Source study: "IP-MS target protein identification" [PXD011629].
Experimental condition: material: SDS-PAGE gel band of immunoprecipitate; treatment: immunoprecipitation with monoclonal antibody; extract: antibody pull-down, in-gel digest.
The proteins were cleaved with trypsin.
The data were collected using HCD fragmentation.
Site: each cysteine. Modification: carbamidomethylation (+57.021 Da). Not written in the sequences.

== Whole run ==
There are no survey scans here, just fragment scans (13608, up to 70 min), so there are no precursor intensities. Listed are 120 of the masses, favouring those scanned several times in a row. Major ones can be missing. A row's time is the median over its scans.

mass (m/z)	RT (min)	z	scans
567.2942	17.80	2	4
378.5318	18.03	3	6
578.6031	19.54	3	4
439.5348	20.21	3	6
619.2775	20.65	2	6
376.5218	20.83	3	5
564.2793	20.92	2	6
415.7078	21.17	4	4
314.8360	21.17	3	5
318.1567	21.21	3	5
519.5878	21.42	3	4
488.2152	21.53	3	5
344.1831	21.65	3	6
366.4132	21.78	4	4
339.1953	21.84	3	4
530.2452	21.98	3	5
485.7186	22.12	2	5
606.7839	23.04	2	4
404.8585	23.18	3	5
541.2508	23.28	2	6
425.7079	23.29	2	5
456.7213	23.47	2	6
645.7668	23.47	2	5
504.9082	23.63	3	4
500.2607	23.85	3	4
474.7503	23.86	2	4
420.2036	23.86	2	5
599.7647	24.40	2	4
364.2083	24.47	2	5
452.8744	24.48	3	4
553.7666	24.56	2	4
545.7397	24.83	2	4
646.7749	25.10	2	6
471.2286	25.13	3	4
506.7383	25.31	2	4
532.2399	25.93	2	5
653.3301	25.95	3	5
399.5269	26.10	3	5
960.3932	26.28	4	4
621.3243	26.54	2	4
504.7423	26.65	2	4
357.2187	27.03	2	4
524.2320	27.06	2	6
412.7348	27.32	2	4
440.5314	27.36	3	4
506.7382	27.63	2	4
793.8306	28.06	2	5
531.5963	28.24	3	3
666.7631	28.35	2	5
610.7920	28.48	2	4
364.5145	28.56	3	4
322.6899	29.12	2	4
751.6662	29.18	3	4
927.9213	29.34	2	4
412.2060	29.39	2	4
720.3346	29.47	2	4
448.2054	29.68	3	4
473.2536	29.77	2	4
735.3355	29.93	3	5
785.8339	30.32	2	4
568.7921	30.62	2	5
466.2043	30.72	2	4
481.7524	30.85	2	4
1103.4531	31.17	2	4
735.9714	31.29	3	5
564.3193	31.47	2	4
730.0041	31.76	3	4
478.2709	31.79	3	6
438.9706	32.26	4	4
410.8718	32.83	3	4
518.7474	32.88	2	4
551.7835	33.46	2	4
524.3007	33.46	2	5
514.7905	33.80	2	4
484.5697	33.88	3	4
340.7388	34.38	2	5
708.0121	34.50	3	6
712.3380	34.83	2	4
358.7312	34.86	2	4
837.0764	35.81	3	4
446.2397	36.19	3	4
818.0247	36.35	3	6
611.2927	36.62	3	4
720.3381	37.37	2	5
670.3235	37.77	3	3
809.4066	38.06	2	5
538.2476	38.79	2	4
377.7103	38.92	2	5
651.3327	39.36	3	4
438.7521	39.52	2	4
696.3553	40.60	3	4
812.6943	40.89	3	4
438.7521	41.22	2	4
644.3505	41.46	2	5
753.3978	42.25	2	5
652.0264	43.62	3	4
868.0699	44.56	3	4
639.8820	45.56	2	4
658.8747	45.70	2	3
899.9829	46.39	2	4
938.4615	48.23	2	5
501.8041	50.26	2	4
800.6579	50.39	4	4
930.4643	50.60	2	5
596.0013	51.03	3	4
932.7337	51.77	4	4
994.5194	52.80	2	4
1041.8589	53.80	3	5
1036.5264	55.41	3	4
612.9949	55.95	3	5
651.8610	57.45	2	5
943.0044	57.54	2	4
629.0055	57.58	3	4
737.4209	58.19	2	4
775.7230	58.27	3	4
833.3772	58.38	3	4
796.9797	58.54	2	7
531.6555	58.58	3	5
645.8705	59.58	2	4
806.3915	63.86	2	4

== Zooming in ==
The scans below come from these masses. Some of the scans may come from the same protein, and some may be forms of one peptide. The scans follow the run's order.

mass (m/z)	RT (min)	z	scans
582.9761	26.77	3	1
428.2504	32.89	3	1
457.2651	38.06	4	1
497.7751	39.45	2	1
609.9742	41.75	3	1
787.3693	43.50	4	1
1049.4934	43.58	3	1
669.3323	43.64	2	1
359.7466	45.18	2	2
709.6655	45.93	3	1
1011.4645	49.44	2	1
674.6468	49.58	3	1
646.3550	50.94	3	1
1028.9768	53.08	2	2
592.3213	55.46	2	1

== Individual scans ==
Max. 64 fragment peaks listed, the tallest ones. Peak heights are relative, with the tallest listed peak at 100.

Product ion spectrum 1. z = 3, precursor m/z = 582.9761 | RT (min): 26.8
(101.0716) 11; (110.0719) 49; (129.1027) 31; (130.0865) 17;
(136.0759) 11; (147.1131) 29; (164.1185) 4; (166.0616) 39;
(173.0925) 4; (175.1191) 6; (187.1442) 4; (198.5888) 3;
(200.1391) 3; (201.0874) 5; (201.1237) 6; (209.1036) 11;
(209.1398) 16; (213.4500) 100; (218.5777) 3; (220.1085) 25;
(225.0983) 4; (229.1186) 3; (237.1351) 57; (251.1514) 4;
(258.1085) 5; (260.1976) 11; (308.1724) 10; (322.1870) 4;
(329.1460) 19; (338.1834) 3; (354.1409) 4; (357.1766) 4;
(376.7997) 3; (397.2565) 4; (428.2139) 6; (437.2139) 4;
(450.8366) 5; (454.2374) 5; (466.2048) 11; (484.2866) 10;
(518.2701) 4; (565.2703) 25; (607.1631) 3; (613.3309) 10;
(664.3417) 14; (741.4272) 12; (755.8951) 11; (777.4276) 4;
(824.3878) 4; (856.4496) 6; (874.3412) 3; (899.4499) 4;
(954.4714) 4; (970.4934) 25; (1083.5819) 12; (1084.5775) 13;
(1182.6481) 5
Candidates, best first:
1. VHAEQVLNDKESHIK, confident
Assigned peaks: 101.0716 imm. Q | 110.0719 imm. H | 129.1027 y1-H2O | 130.0865 y1-NH3 | 147.1131 y1 | 173.0925 int. AE-CO | 201.0874 int. AE | 209.1036 int. HA | 209.1398 a2 | 225.0983 int. SH | 237.1351 b2 | 251.1514 int. HI | 258.1085 int. EQ | 260.1976 y2 | 308.1724 b3 | 329.1460 int. AEQ | 338.1834 int. SHI | 354.1409 int. ESH | 357.1766 int. EQV | 397.2565 y3 | 428.2139 int. AEQV | 437.2139 b4 | 466.2048 int. HAEQ | 484.2866 y4 | 565.2703 b5 | 613.3309 y5 | 664.3417 b6 | 741.4272 y6 | 755.8951 y13 2+ | 777.4276 b7 | 856.4496 y7 | 970.4934 y8 | 1083.5819 y9 | 1084.5775 y9 M+1 | 1182.6481 y10

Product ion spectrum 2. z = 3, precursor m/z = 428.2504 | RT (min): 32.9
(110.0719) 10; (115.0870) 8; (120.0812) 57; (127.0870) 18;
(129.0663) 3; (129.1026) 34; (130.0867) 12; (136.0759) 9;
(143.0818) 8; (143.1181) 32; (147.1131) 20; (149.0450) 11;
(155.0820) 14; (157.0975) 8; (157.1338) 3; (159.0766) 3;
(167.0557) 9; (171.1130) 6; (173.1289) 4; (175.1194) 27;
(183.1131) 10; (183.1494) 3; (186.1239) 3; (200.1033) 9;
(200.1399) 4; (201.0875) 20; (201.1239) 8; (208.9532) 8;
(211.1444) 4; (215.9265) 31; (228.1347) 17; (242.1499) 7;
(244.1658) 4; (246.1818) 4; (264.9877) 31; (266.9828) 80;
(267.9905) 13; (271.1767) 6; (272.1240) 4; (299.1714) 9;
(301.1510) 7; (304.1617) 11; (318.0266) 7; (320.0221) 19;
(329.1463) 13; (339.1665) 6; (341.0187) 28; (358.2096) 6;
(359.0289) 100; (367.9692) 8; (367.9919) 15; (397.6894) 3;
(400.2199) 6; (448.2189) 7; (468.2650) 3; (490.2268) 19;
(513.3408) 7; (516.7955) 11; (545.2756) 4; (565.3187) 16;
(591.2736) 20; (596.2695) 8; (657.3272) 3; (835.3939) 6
Candidates, best first: unknown

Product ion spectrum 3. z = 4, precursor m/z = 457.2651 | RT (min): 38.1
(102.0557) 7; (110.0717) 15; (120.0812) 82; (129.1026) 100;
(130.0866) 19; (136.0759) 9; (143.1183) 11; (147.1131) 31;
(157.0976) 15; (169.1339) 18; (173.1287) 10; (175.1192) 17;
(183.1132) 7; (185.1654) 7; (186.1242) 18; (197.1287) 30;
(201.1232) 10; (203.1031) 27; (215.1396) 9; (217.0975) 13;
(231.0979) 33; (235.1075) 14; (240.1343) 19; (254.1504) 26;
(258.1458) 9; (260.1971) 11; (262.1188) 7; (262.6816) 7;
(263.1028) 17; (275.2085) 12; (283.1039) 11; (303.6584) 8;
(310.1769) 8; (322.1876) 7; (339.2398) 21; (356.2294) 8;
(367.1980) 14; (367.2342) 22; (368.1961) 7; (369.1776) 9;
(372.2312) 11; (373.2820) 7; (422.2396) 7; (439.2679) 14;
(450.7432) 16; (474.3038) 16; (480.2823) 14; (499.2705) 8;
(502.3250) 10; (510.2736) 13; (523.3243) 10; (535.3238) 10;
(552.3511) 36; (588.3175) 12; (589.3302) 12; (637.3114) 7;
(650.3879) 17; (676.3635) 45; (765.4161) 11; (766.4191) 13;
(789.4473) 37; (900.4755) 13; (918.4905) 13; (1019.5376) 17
Candidates, best first:
1. GKPVGLVGVTELSDAQKK, confident
Assigned peaks: 102.0557 imm. E | 129.1026 y1-H2O | 130.0866 y1-NH3 | 147.1131 y1 | 183.1132 b4-NH3 2+ | 186.1242 b2 | 240.1343 int. GVT-H2O | 254.1504 int. PVG | 258.1458 int. GVT | 275.2085 y2 | 367.2342 int. PVGL | 422.2396 b5-NH3 | 439.2679 b5 | 450.7432 y8-H2O 2+ | 474.3038 y4 | 510.2736 y9 2+ | 523.3243 int. PVGLVG | 535.3238 b6-NH3 | 552.3511 b6 | 588.3175 y11 2+ | 589.3302 y5 | 676.3635 y6 | 789.4473 y7 | 900.4755 y8-H2O | 918.4905 y8 | 1019.5376 y9

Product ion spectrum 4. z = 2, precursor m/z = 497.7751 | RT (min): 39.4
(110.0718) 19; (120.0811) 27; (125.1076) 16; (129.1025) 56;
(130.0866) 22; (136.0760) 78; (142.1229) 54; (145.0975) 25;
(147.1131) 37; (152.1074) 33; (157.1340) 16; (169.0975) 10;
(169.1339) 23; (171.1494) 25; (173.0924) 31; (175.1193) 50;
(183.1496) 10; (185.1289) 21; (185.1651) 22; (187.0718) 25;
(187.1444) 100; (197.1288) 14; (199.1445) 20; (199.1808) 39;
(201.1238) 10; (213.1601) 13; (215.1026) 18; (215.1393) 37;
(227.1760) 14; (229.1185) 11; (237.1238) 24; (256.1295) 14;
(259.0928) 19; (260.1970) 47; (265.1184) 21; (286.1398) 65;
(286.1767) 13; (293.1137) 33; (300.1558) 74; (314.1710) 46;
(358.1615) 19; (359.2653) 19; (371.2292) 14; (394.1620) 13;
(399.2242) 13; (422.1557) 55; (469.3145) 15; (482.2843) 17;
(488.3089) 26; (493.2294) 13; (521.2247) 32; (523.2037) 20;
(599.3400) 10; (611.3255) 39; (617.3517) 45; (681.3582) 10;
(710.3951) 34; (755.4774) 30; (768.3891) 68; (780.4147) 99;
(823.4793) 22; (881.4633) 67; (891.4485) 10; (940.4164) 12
Candidates, best first:
1. TLYEDLLK, confident
Assigned peaks: 129.1025 y1-H2O | 130.0866 y1-NH3 | 136.0760 imm. Y | 147.1131 y1 | 187.1444 a2 | 197.1288 b2-H2O | 215.1393 b2 | 260.1970 y2 | 358.1615 int. EDL | 488.3089 y4 | 521.2247 int. LYED | 599.3400 y5-H2O | 617.3517 y5 | 780.4147 y6

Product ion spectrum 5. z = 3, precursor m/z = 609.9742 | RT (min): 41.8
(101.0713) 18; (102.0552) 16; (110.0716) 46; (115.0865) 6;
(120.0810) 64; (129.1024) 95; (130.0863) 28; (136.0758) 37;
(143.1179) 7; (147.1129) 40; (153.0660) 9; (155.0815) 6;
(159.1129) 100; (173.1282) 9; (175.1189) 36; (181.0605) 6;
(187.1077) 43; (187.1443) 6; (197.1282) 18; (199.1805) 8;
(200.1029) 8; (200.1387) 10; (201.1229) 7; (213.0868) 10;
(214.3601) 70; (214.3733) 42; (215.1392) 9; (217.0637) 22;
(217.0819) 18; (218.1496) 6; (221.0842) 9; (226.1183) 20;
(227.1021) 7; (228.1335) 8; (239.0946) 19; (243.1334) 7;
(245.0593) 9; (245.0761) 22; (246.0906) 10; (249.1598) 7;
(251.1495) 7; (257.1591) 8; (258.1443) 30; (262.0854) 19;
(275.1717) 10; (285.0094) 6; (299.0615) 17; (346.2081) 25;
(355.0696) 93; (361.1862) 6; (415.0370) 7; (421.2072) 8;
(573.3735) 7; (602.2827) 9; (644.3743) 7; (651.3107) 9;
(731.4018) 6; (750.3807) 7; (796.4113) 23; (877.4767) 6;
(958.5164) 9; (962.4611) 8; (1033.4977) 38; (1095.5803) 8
Candidates, best first:
1. M[+15.9949]NMNILHQEELIAQK, likely
2. MNM[+15.9949]NILHQEELIAQK, unlikely
Assigned peaks (best match): 101.0713 imm. Q | 102.0552 imm. E | 110.0716 imm. H | 129.1024 y1-H2O | 130.0863 y1-NH3 | 147.1129 y1 | 245.0593 b2-NH3 | 257.1591 y2-H2O | 258.1443 y2-NH3 | 262.0854 b2 | 275.1717 y2 | 346.2081 y3 | 958.5164 y8 | 1095.5803 y9

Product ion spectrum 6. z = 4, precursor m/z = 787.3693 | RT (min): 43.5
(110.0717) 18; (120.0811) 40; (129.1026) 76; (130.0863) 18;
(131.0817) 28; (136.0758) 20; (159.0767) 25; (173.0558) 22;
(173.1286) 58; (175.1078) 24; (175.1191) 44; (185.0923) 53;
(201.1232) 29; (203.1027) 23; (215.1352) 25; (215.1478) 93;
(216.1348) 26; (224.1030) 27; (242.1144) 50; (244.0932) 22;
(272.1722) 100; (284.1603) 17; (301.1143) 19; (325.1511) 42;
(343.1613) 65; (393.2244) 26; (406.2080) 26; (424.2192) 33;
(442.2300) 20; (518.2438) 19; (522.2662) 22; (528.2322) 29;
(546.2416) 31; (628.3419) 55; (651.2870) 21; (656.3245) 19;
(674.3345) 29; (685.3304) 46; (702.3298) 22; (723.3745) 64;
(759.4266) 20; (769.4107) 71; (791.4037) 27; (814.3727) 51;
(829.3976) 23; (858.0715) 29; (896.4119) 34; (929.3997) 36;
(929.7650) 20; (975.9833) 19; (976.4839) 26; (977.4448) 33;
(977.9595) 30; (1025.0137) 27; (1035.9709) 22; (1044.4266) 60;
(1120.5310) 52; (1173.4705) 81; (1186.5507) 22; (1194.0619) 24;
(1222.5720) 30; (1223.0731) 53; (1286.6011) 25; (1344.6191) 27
Candidates, best first:
1. GTTTVDGAGFGIDRPAELSKEDDEYEAFR, confident
Assigned peaks: 120.0811 imm. F | 131.0817 a2 | 136.0758 imm. Y | 159.0767 b2 | 173.0558 int. DG | 173.1286 int. TV-CO | 175.1078 int. TT-CO | 175.1191 y1 | 185.0923 int. TT-H2O | 201.1232 int. TV | 203.1027 int. TT | 216.1348 int. SK | 242.1144 b3-H2O | 244.0932 int. DGA | 301.1143 int. DGAG | 343.1613 b4-H2O | 393.2244 y3 | 442.2300 b5-H2O | 522.2662 y4 | 651.2870 y10 2+ | 685.3304 y5 | 814.3727 y6 | 858.0715 y23 3+ | 896.4119 y24 3+ | 929.3997 y7 | 977.9595 y16 2+ | 1044.4266 y8 | 1120.5310 y19 2+ | 1173.4705 y9 | 1194.0619 y20 2+ | 1222.5720 y21 2+ | 1223.0731 y21 2+ M+1 | 1286.6011 y23 2+

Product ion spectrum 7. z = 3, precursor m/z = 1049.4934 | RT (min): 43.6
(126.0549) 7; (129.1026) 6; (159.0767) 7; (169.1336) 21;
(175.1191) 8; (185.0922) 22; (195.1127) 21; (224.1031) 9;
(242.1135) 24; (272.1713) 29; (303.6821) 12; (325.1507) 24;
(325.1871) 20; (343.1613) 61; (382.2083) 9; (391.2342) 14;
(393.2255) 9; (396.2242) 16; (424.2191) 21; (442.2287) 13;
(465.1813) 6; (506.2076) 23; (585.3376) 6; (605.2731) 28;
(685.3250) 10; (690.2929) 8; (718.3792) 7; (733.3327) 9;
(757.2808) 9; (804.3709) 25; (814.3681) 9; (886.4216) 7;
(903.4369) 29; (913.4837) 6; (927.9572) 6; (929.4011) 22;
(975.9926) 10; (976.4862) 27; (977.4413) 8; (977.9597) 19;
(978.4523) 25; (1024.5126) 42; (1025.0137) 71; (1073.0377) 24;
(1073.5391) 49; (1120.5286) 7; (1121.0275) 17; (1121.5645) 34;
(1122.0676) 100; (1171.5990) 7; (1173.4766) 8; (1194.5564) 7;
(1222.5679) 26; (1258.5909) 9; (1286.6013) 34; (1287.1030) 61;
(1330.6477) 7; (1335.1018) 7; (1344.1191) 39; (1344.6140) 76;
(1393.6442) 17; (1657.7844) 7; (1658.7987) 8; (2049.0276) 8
Same neutral mass as scan 6, at another charge and at about the same time. The peaks in common include that scan's y5, y6, y7, y9, y16 2+, y19 2+, y21 2+ and y23 2+.
Candidates, best first:
1. GTTTVDGAGFGIDRPAELSKEDDEYEAFR, probable
Assigned peaks: 159.0767 b2 | 175.1191 y1 | 242.1135 b3-H2O | 343.1613 b4-H2O | 393.2255 y3 | 442.2287 b5-H2O | 685.3250 y5 | 814.3681 y6 | 929.4011 y7 | 977.9597 y16 2+ | 1120.5286 y19 2+ | 1121.0275 y19 2+ M+1 | 1173.4766 y9 | 1222.5679 y21 2+ | 1286.6013 y23 2+ | 1287.1030 y23 2+ M+1 | 1330.6477 b14-H2O | 1335.1018 y24-H2O 2+ | 1344.1191 y24 2+ | 1344.6140 y24 2+ M+1 | 1393.6442 y25 2+

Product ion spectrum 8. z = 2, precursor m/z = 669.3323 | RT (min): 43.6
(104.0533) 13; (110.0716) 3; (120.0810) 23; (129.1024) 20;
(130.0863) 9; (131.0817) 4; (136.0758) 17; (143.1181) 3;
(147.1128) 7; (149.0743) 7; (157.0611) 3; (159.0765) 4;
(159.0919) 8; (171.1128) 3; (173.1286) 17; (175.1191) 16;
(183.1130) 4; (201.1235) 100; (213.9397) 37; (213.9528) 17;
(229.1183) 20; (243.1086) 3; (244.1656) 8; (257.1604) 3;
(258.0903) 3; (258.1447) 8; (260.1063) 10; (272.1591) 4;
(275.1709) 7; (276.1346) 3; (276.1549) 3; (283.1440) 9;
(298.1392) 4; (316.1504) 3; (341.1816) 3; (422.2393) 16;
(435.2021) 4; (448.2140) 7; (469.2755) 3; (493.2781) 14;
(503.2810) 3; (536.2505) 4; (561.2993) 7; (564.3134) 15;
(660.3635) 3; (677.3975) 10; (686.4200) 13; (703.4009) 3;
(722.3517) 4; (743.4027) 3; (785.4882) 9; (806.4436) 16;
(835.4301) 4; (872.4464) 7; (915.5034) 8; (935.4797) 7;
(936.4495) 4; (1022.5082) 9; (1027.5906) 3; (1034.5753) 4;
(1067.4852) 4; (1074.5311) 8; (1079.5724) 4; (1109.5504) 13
Candidates, best first:
1. DLSSEELAAFQK, confident
Assigned peaks: 120.0810 imm. F | 129.1024 y1-H2O | 130.0863 y1-NH3 | 147.1128 y1 | 201.1235 a2 | 229.1183 b2 | 257.1604 y2-H2O | 258.1447 y2-NH3 | 275.1709 y2 | 276.1346 int. FQ | 298.1392 b3-H2O | 316.1504 b3 | 422.2393 y3 | 493.2781 y4 | 564.3134 y5 | 677.3975 y6 | 806.4436 y7 | 935.4797 y8 | 1022.5082 y9 | 1109.5504 y10

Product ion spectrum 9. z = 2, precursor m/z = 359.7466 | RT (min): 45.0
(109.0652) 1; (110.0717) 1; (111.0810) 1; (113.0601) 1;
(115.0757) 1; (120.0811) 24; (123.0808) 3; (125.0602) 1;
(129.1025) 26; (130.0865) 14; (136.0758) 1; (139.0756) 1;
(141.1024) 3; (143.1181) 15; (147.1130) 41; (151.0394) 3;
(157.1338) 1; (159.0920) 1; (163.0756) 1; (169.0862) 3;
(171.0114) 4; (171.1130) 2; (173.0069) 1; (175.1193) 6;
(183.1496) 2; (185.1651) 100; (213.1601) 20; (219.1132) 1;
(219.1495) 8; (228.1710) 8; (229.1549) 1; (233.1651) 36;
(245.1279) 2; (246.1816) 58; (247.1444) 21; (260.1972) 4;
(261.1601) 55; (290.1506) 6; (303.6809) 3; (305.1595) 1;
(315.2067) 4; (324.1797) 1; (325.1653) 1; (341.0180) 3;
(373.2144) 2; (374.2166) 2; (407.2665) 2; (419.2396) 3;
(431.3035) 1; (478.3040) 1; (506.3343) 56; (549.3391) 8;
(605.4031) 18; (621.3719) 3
Candidates, best first: unassigned

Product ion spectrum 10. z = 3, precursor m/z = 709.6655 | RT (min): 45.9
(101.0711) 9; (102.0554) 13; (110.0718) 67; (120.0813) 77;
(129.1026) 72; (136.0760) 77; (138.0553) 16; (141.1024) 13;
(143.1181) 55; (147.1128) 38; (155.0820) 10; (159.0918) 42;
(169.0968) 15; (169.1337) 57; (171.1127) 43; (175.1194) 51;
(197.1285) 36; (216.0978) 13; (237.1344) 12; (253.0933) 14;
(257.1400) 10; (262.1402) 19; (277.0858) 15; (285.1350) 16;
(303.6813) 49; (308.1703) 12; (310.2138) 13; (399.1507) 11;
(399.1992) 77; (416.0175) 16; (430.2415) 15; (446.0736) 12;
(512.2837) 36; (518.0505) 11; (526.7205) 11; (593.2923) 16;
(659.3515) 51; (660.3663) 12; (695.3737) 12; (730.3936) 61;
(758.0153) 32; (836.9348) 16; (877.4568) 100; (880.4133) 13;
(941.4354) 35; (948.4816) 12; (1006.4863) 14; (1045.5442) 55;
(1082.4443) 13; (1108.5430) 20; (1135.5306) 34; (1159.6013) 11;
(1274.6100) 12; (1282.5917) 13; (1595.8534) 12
Candidates, best first:
1. VAM[+15.9949]EDYKDNPAFAFLHDK, confident
Assigned peaks: 102.0554 imm. E | 110.0718 imm. H | 120.0813 imm. F | 129.1026 y1-H2O | 136.0760 imm. Y | 141.1024 int. PA-CO | 143.1181 a2 | 147.1128 y1 | 169.0968 int. PA | 171.1127 b2 | 253.0933 int. HD | 262.1402 y2 | 277.0858 int. M[+15.9949]E | 399.1992 y3 | 512.2837 y4 | 659.3515 y5 | 730.3936 y6 | 877.4568 y7 | 1045.5442 y9 | 1082.4443 b9 | 1159.6013 y10 | 1274.6100 y11

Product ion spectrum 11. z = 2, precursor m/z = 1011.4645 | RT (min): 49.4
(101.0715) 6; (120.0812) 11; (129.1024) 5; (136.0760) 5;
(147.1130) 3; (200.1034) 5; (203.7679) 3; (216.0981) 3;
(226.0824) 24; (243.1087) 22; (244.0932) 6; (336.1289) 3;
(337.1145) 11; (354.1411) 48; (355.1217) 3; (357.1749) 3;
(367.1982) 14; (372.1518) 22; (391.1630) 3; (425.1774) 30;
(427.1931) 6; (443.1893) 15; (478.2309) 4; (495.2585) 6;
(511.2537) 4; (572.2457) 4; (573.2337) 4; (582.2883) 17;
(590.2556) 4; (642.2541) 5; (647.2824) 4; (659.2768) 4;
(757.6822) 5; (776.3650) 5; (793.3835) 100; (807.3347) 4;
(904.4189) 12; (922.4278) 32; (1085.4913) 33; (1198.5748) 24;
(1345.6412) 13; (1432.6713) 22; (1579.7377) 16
Candidates, best first:
1. ENQAFSFLYEPNSQGYK, confident
Assigned peaks: 101.0715 imm. Q | 120.0812 imm. F | 129.1024 y1-H2O | 136.0760 imm. Y | 147.1130 y1 | 200.1034 int. QA | 216.0981 a2 | 226.0824 b2-H2O | 243.1087 int. NQ | 244.0932 b2 | 354.1411 b3-H2O | 355.1217 b3-NH3 | 367.1982 y3 | 372.1518 b3 | 425.1774 b4-H2O | 427.1931 int. PNSQ | 443.1893 b4 | 478.2309 y4-NH3 | 495.2585 y4 | 511.2537 int. SFLY | 572.2457 b5-H2O | 573.2337 b5-NH3 | 582.2883 y5 | 590.2556 b5 | 647.2824 int. PNSQGY | 659.2768 b6-H2O | 776.3650 y7-NH3 | 793.3835 y7 | 807.3347 b7-NH3 | 904.4189 y8-H2O | 922.4278 y8 | 1085.4913 y9 | 1198.5748 y10 | 1345.6412 y11 | 1432.6713 y12 | 1579.7377 y13

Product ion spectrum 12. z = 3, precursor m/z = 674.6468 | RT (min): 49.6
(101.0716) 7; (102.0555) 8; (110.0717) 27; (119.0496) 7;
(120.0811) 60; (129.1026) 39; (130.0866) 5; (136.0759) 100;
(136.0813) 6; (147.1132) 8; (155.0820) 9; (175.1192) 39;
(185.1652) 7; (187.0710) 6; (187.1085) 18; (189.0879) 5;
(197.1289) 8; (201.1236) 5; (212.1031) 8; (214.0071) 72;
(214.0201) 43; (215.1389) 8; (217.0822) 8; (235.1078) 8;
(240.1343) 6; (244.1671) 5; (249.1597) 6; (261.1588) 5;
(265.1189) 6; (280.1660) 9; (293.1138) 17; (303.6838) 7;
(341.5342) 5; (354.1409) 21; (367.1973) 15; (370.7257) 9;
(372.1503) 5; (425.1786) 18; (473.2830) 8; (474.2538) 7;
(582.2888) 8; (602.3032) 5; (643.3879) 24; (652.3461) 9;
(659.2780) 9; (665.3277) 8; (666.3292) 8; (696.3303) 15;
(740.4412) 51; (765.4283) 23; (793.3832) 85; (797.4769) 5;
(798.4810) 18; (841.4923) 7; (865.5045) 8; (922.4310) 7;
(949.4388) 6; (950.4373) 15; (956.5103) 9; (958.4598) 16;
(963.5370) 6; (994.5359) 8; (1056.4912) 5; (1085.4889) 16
Same neutral mass as scan 11, in a different charge state and at about the same time. The peaks in common include that scan's b3, y1, y3, y5, y7, y8 and y9.
Candidates, best first:
1. ENQAFSFLYEPNSQGYK, confident
Assigned peaks: 101.0716 imm. Q | 102.0555 a1 | 120.0811 imm. F | 129.1026 y1-H2O | 130.0866 y1-NH3 | 136.0759 imm. Y | 147.1132 y1 | 354.1409 b3-H2O | 367.1973 y3 | 372.1503 b3 | 425.1786 b4-H2O | 582.2888 y5 | 659.2780 b6-H2O | 696.3303 y6 | 793.3832 y7 | 922.4310 y8 | 1085.4889 y9

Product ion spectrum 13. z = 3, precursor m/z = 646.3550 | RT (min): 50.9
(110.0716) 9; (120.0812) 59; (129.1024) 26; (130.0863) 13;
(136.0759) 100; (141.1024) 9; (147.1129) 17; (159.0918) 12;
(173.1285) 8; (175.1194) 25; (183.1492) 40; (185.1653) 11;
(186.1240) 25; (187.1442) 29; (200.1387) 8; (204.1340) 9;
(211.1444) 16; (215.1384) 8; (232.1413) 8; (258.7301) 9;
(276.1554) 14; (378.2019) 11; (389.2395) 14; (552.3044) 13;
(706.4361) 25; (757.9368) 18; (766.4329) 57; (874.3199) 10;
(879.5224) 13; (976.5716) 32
Candidates, best first:
1. KHSQFIGYPITLYIEK, unlikely
2. KHSQFIGYPITLYLEK, unlikely
3. KHSQFLGYPITLYLEK, unlikely
Assigned peaks (best match): 110.0716 imm. H | 120.0812 imm. F | 129.1024 y1-H2O | 130.0863 y1-NH3 | 136.0759 imm. Y | 147.1129 y1 | 183.1492 int. PI-CO | 187.1442 int. IT-CO | 211.1444 int. PI | 215.1384 int. IT | 276.1554 y2 | 378.2019 int. TLY | 389.2395 y3 | 552.3044 y4 | 766.4329 y6 | 879.5224 y7 | 976.5716 y8

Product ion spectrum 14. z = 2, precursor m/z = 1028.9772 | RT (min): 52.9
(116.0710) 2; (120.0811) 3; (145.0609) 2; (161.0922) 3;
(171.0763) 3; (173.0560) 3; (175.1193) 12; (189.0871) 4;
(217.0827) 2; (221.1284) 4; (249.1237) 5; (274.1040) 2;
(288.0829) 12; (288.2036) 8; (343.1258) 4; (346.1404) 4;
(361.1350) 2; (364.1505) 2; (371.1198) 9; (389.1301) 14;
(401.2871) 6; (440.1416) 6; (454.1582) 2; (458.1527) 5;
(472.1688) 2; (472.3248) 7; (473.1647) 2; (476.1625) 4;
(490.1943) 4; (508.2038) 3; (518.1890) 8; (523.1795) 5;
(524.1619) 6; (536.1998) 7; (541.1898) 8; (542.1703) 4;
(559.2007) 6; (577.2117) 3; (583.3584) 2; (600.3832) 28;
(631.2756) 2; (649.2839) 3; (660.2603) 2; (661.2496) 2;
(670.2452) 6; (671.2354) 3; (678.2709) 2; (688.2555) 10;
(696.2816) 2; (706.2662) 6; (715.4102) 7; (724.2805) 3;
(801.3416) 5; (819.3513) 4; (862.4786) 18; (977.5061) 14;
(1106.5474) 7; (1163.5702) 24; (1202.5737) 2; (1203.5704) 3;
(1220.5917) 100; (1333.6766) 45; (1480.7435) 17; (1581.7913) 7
Candidates, best first:
1. STNGDTFLGGEDFDQALLR picked at isotope +1, probable
Assigned peaks: 120.0811 imm. F | 145.0609 int. GD-CO | 161.0922 a2 | 171.0763 b2-H2O | 173.0560 int. GD | 175.1193 y1 | 189.0871 b2 | 217.0827 int. DT | 221.1284 int. TF-CO | 249.1237 int. TF | 274.1040 int. GDT | 288.2036 y2 | 343.1258 b4-NH3 | 346.1404 int. DTF-H2O | 364.1505 int. DTF | 401.2871 y3 | 458.1527 b5-NH3 | 472.3248 y4 | 559.2007 b6-NH3 | 583.3584 y5-NH3 | 600.3832 y5 | 706.2662 b7-NH3 | 715.4102 y6 | 819.3513 b8-NH3 | 862.4786 y7 | 977.5061 y8 | 1106.5474 y9 | 1163.5702 y10 | 1202.5737 y11-H2O | 1203.5704 y11-NH3 | 1220.5917 y11 | 1333.6766 y12 | 1480.7435 y13 | 1581.7913 y14

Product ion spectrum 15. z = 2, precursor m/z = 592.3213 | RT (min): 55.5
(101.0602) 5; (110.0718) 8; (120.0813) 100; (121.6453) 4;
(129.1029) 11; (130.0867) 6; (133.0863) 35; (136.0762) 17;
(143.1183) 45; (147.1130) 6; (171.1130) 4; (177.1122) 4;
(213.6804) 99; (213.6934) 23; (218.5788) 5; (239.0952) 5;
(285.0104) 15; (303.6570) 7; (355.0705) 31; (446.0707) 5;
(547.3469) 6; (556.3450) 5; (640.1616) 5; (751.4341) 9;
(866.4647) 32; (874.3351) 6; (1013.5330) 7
Candidates, best first:
1. LGFETQVYVK, probable
Assigned peaks: 120.0813 imm. F | 129.1029 y1-H2O | 130.0867 y1-NH3 | 136.0762 imm. Y | 143.1183 a2 | 147.1130 y1 | 171.1130 b2 | 866.4647 y7 | 1013.5330 y8

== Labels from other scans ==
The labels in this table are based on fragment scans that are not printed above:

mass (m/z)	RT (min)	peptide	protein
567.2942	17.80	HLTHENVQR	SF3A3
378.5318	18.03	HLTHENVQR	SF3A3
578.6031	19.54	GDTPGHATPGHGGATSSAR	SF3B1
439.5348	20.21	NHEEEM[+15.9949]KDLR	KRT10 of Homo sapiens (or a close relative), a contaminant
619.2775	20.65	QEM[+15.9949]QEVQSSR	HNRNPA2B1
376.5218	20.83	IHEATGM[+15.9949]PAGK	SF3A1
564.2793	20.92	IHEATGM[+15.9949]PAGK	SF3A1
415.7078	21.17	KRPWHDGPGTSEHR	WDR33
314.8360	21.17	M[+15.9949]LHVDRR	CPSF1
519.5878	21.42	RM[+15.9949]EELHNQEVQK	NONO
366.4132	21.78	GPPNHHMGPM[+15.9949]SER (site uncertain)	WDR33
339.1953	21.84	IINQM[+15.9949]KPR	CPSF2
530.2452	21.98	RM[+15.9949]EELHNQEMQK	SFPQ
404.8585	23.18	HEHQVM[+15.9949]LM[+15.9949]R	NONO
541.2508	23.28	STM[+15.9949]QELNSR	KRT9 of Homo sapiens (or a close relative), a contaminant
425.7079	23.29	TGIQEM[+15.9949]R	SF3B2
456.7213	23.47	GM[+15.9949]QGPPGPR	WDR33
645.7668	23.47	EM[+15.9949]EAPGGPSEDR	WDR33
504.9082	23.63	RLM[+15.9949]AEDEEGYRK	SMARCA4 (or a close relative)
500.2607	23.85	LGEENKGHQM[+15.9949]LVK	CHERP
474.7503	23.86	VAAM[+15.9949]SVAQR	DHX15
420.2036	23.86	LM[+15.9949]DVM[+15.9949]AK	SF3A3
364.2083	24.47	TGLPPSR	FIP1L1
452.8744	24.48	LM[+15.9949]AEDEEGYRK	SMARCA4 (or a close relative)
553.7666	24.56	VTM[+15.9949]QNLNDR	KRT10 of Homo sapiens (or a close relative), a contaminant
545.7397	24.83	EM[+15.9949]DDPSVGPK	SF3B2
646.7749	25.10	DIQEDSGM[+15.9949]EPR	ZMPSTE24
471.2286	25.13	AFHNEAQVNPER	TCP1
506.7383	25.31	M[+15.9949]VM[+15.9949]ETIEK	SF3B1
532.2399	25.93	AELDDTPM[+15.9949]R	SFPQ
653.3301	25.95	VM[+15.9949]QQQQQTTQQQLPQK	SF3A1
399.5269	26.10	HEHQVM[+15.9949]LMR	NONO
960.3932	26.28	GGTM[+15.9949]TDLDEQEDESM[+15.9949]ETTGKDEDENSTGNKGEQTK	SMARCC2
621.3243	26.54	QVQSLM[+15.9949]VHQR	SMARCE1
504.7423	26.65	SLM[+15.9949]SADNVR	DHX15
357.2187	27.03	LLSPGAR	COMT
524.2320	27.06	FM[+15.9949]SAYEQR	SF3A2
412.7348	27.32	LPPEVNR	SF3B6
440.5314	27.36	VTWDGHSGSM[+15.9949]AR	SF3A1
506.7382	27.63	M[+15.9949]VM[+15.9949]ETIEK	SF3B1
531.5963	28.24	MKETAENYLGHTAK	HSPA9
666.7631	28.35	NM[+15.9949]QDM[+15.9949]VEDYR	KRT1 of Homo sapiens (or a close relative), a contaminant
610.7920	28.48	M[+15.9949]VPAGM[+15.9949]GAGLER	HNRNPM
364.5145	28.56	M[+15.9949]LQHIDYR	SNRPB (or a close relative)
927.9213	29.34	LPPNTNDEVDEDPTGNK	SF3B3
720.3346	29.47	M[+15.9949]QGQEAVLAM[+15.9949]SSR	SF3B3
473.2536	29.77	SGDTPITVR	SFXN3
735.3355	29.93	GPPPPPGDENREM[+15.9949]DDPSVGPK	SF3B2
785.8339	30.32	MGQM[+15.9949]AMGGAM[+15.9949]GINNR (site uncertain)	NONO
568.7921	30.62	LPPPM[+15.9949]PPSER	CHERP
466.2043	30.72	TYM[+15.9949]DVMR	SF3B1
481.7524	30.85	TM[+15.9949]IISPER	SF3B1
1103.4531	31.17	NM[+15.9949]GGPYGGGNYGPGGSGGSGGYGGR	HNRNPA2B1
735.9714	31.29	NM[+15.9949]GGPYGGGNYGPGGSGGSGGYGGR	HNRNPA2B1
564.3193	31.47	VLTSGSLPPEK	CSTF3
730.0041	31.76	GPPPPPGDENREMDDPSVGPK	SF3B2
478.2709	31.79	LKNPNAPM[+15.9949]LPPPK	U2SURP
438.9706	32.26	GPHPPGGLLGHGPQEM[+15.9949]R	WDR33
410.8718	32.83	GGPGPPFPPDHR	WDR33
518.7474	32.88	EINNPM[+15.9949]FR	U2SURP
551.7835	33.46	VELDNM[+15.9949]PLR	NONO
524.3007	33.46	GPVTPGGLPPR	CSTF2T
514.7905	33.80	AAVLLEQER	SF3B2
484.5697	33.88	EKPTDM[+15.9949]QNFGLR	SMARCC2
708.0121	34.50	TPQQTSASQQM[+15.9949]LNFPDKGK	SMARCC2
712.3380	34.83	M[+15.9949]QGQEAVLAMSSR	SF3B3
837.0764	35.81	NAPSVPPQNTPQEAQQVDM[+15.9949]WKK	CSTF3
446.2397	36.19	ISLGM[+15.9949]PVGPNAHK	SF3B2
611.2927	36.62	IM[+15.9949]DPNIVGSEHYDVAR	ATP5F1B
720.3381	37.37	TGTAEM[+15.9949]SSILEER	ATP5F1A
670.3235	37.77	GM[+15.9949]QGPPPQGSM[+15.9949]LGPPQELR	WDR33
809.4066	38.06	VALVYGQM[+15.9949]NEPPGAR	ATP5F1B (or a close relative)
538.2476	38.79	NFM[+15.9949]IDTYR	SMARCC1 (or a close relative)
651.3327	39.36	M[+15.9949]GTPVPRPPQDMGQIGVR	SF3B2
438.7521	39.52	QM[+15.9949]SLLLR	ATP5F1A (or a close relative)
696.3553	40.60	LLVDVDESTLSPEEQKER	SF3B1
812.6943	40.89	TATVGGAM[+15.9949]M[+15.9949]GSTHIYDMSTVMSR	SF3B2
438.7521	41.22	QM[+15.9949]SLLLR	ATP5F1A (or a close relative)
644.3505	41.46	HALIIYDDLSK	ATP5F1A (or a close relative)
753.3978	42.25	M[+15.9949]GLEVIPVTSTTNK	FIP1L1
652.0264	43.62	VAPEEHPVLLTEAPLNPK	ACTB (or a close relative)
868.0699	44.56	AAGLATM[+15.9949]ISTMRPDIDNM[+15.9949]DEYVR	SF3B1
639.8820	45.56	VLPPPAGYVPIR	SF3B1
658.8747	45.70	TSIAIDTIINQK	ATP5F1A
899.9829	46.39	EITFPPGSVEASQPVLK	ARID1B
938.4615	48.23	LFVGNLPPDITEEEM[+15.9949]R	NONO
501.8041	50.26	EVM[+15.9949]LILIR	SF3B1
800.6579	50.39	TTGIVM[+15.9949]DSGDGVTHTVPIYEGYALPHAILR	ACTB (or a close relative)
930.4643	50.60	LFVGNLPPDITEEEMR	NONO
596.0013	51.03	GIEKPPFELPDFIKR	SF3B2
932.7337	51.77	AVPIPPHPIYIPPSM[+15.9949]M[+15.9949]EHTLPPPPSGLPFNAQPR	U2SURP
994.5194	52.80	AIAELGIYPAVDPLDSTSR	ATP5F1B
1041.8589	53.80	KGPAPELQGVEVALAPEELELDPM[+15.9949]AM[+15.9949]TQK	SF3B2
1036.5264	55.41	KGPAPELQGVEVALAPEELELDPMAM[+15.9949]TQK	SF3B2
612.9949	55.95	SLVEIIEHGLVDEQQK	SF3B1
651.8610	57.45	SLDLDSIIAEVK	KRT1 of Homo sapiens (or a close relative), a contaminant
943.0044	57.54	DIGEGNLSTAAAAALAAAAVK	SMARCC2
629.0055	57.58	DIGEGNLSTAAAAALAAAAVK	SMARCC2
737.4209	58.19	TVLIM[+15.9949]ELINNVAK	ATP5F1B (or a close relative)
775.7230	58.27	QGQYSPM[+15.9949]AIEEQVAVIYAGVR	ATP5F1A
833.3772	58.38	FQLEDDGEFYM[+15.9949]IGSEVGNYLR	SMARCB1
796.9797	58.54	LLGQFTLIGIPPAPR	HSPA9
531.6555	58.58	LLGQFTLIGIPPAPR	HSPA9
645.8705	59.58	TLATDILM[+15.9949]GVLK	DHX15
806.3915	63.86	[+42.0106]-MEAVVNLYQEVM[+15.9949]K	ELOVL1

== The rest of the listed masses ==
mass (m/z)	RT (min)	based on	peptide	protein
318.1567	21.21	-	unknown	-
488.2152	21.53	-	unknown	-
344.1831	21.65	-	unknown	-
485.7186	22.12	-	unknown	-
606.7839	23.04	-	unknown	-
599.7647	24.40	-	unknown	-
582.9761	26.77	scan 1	VHAEQVLNDKESHIK	MIA2
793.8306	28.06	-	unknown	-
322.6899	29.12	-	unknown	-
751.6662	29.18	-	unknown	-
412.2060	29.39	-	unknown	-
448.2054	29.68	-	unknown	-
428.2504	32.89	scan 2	unknown	-
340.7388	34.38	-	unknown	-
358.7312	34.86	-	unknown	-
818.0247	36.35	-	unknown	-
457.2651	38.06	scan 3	GKPVGLVGVTELSDAQKK	SUGP1
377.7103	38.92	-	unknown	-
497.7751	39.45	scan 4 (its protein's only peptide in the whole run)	TLYEDLLK	Uncharacterized protein isoform X1 (A0AC58H975) (rests on one peptide)
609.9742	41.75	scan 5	M[+15.9949]NMNILHQEELIAQK (site uncertain)	SUGP1
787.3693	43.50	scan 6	GTTTVDGAGFGIDRPAELSKEDDEYEAFR	SUGP1
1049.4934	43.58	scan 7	GTTTVDGAGFGIDRPAELSKEDDEYEAFR	SUGP1
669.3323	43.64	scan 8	DLSSEELAAFQK	MRPL11
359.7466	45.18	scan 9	unknown	-
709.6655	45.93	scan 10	VAM[+15.9949]EDYKDNPAFAFLHDK	SUGP1
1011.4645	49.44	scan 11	ENQAFSFLYEPNSQGYK	SUGP1
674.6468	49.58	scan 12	ENQAFSFLYEPNSQGYK	SUGP1
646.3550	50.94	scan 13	KHSQFIGYPITLYIEK (I or L uncertain)	HSP90AB1 (or a close relative)
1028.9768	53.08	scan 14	STNGDTFLGGEDFDQALLR picked at isotope +1	HSPA9
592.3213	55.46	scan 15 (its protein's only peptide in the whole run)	LGFETQVYVK	Pentatricopeptide repeat-containing protein (A0A1D6NL47) (rests on one peptide)

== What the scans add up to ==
- Scans 3, 5, 6, 7, 10, 11 and 12: 5 peptides of SURP and G-patch domain-containing protein 1 (SUGP1, Q8IWZ8, Homo sapiens). These scans cover residues 28-42, 209-226, 291-307, 426-443 and 595-623 of its 645 residues.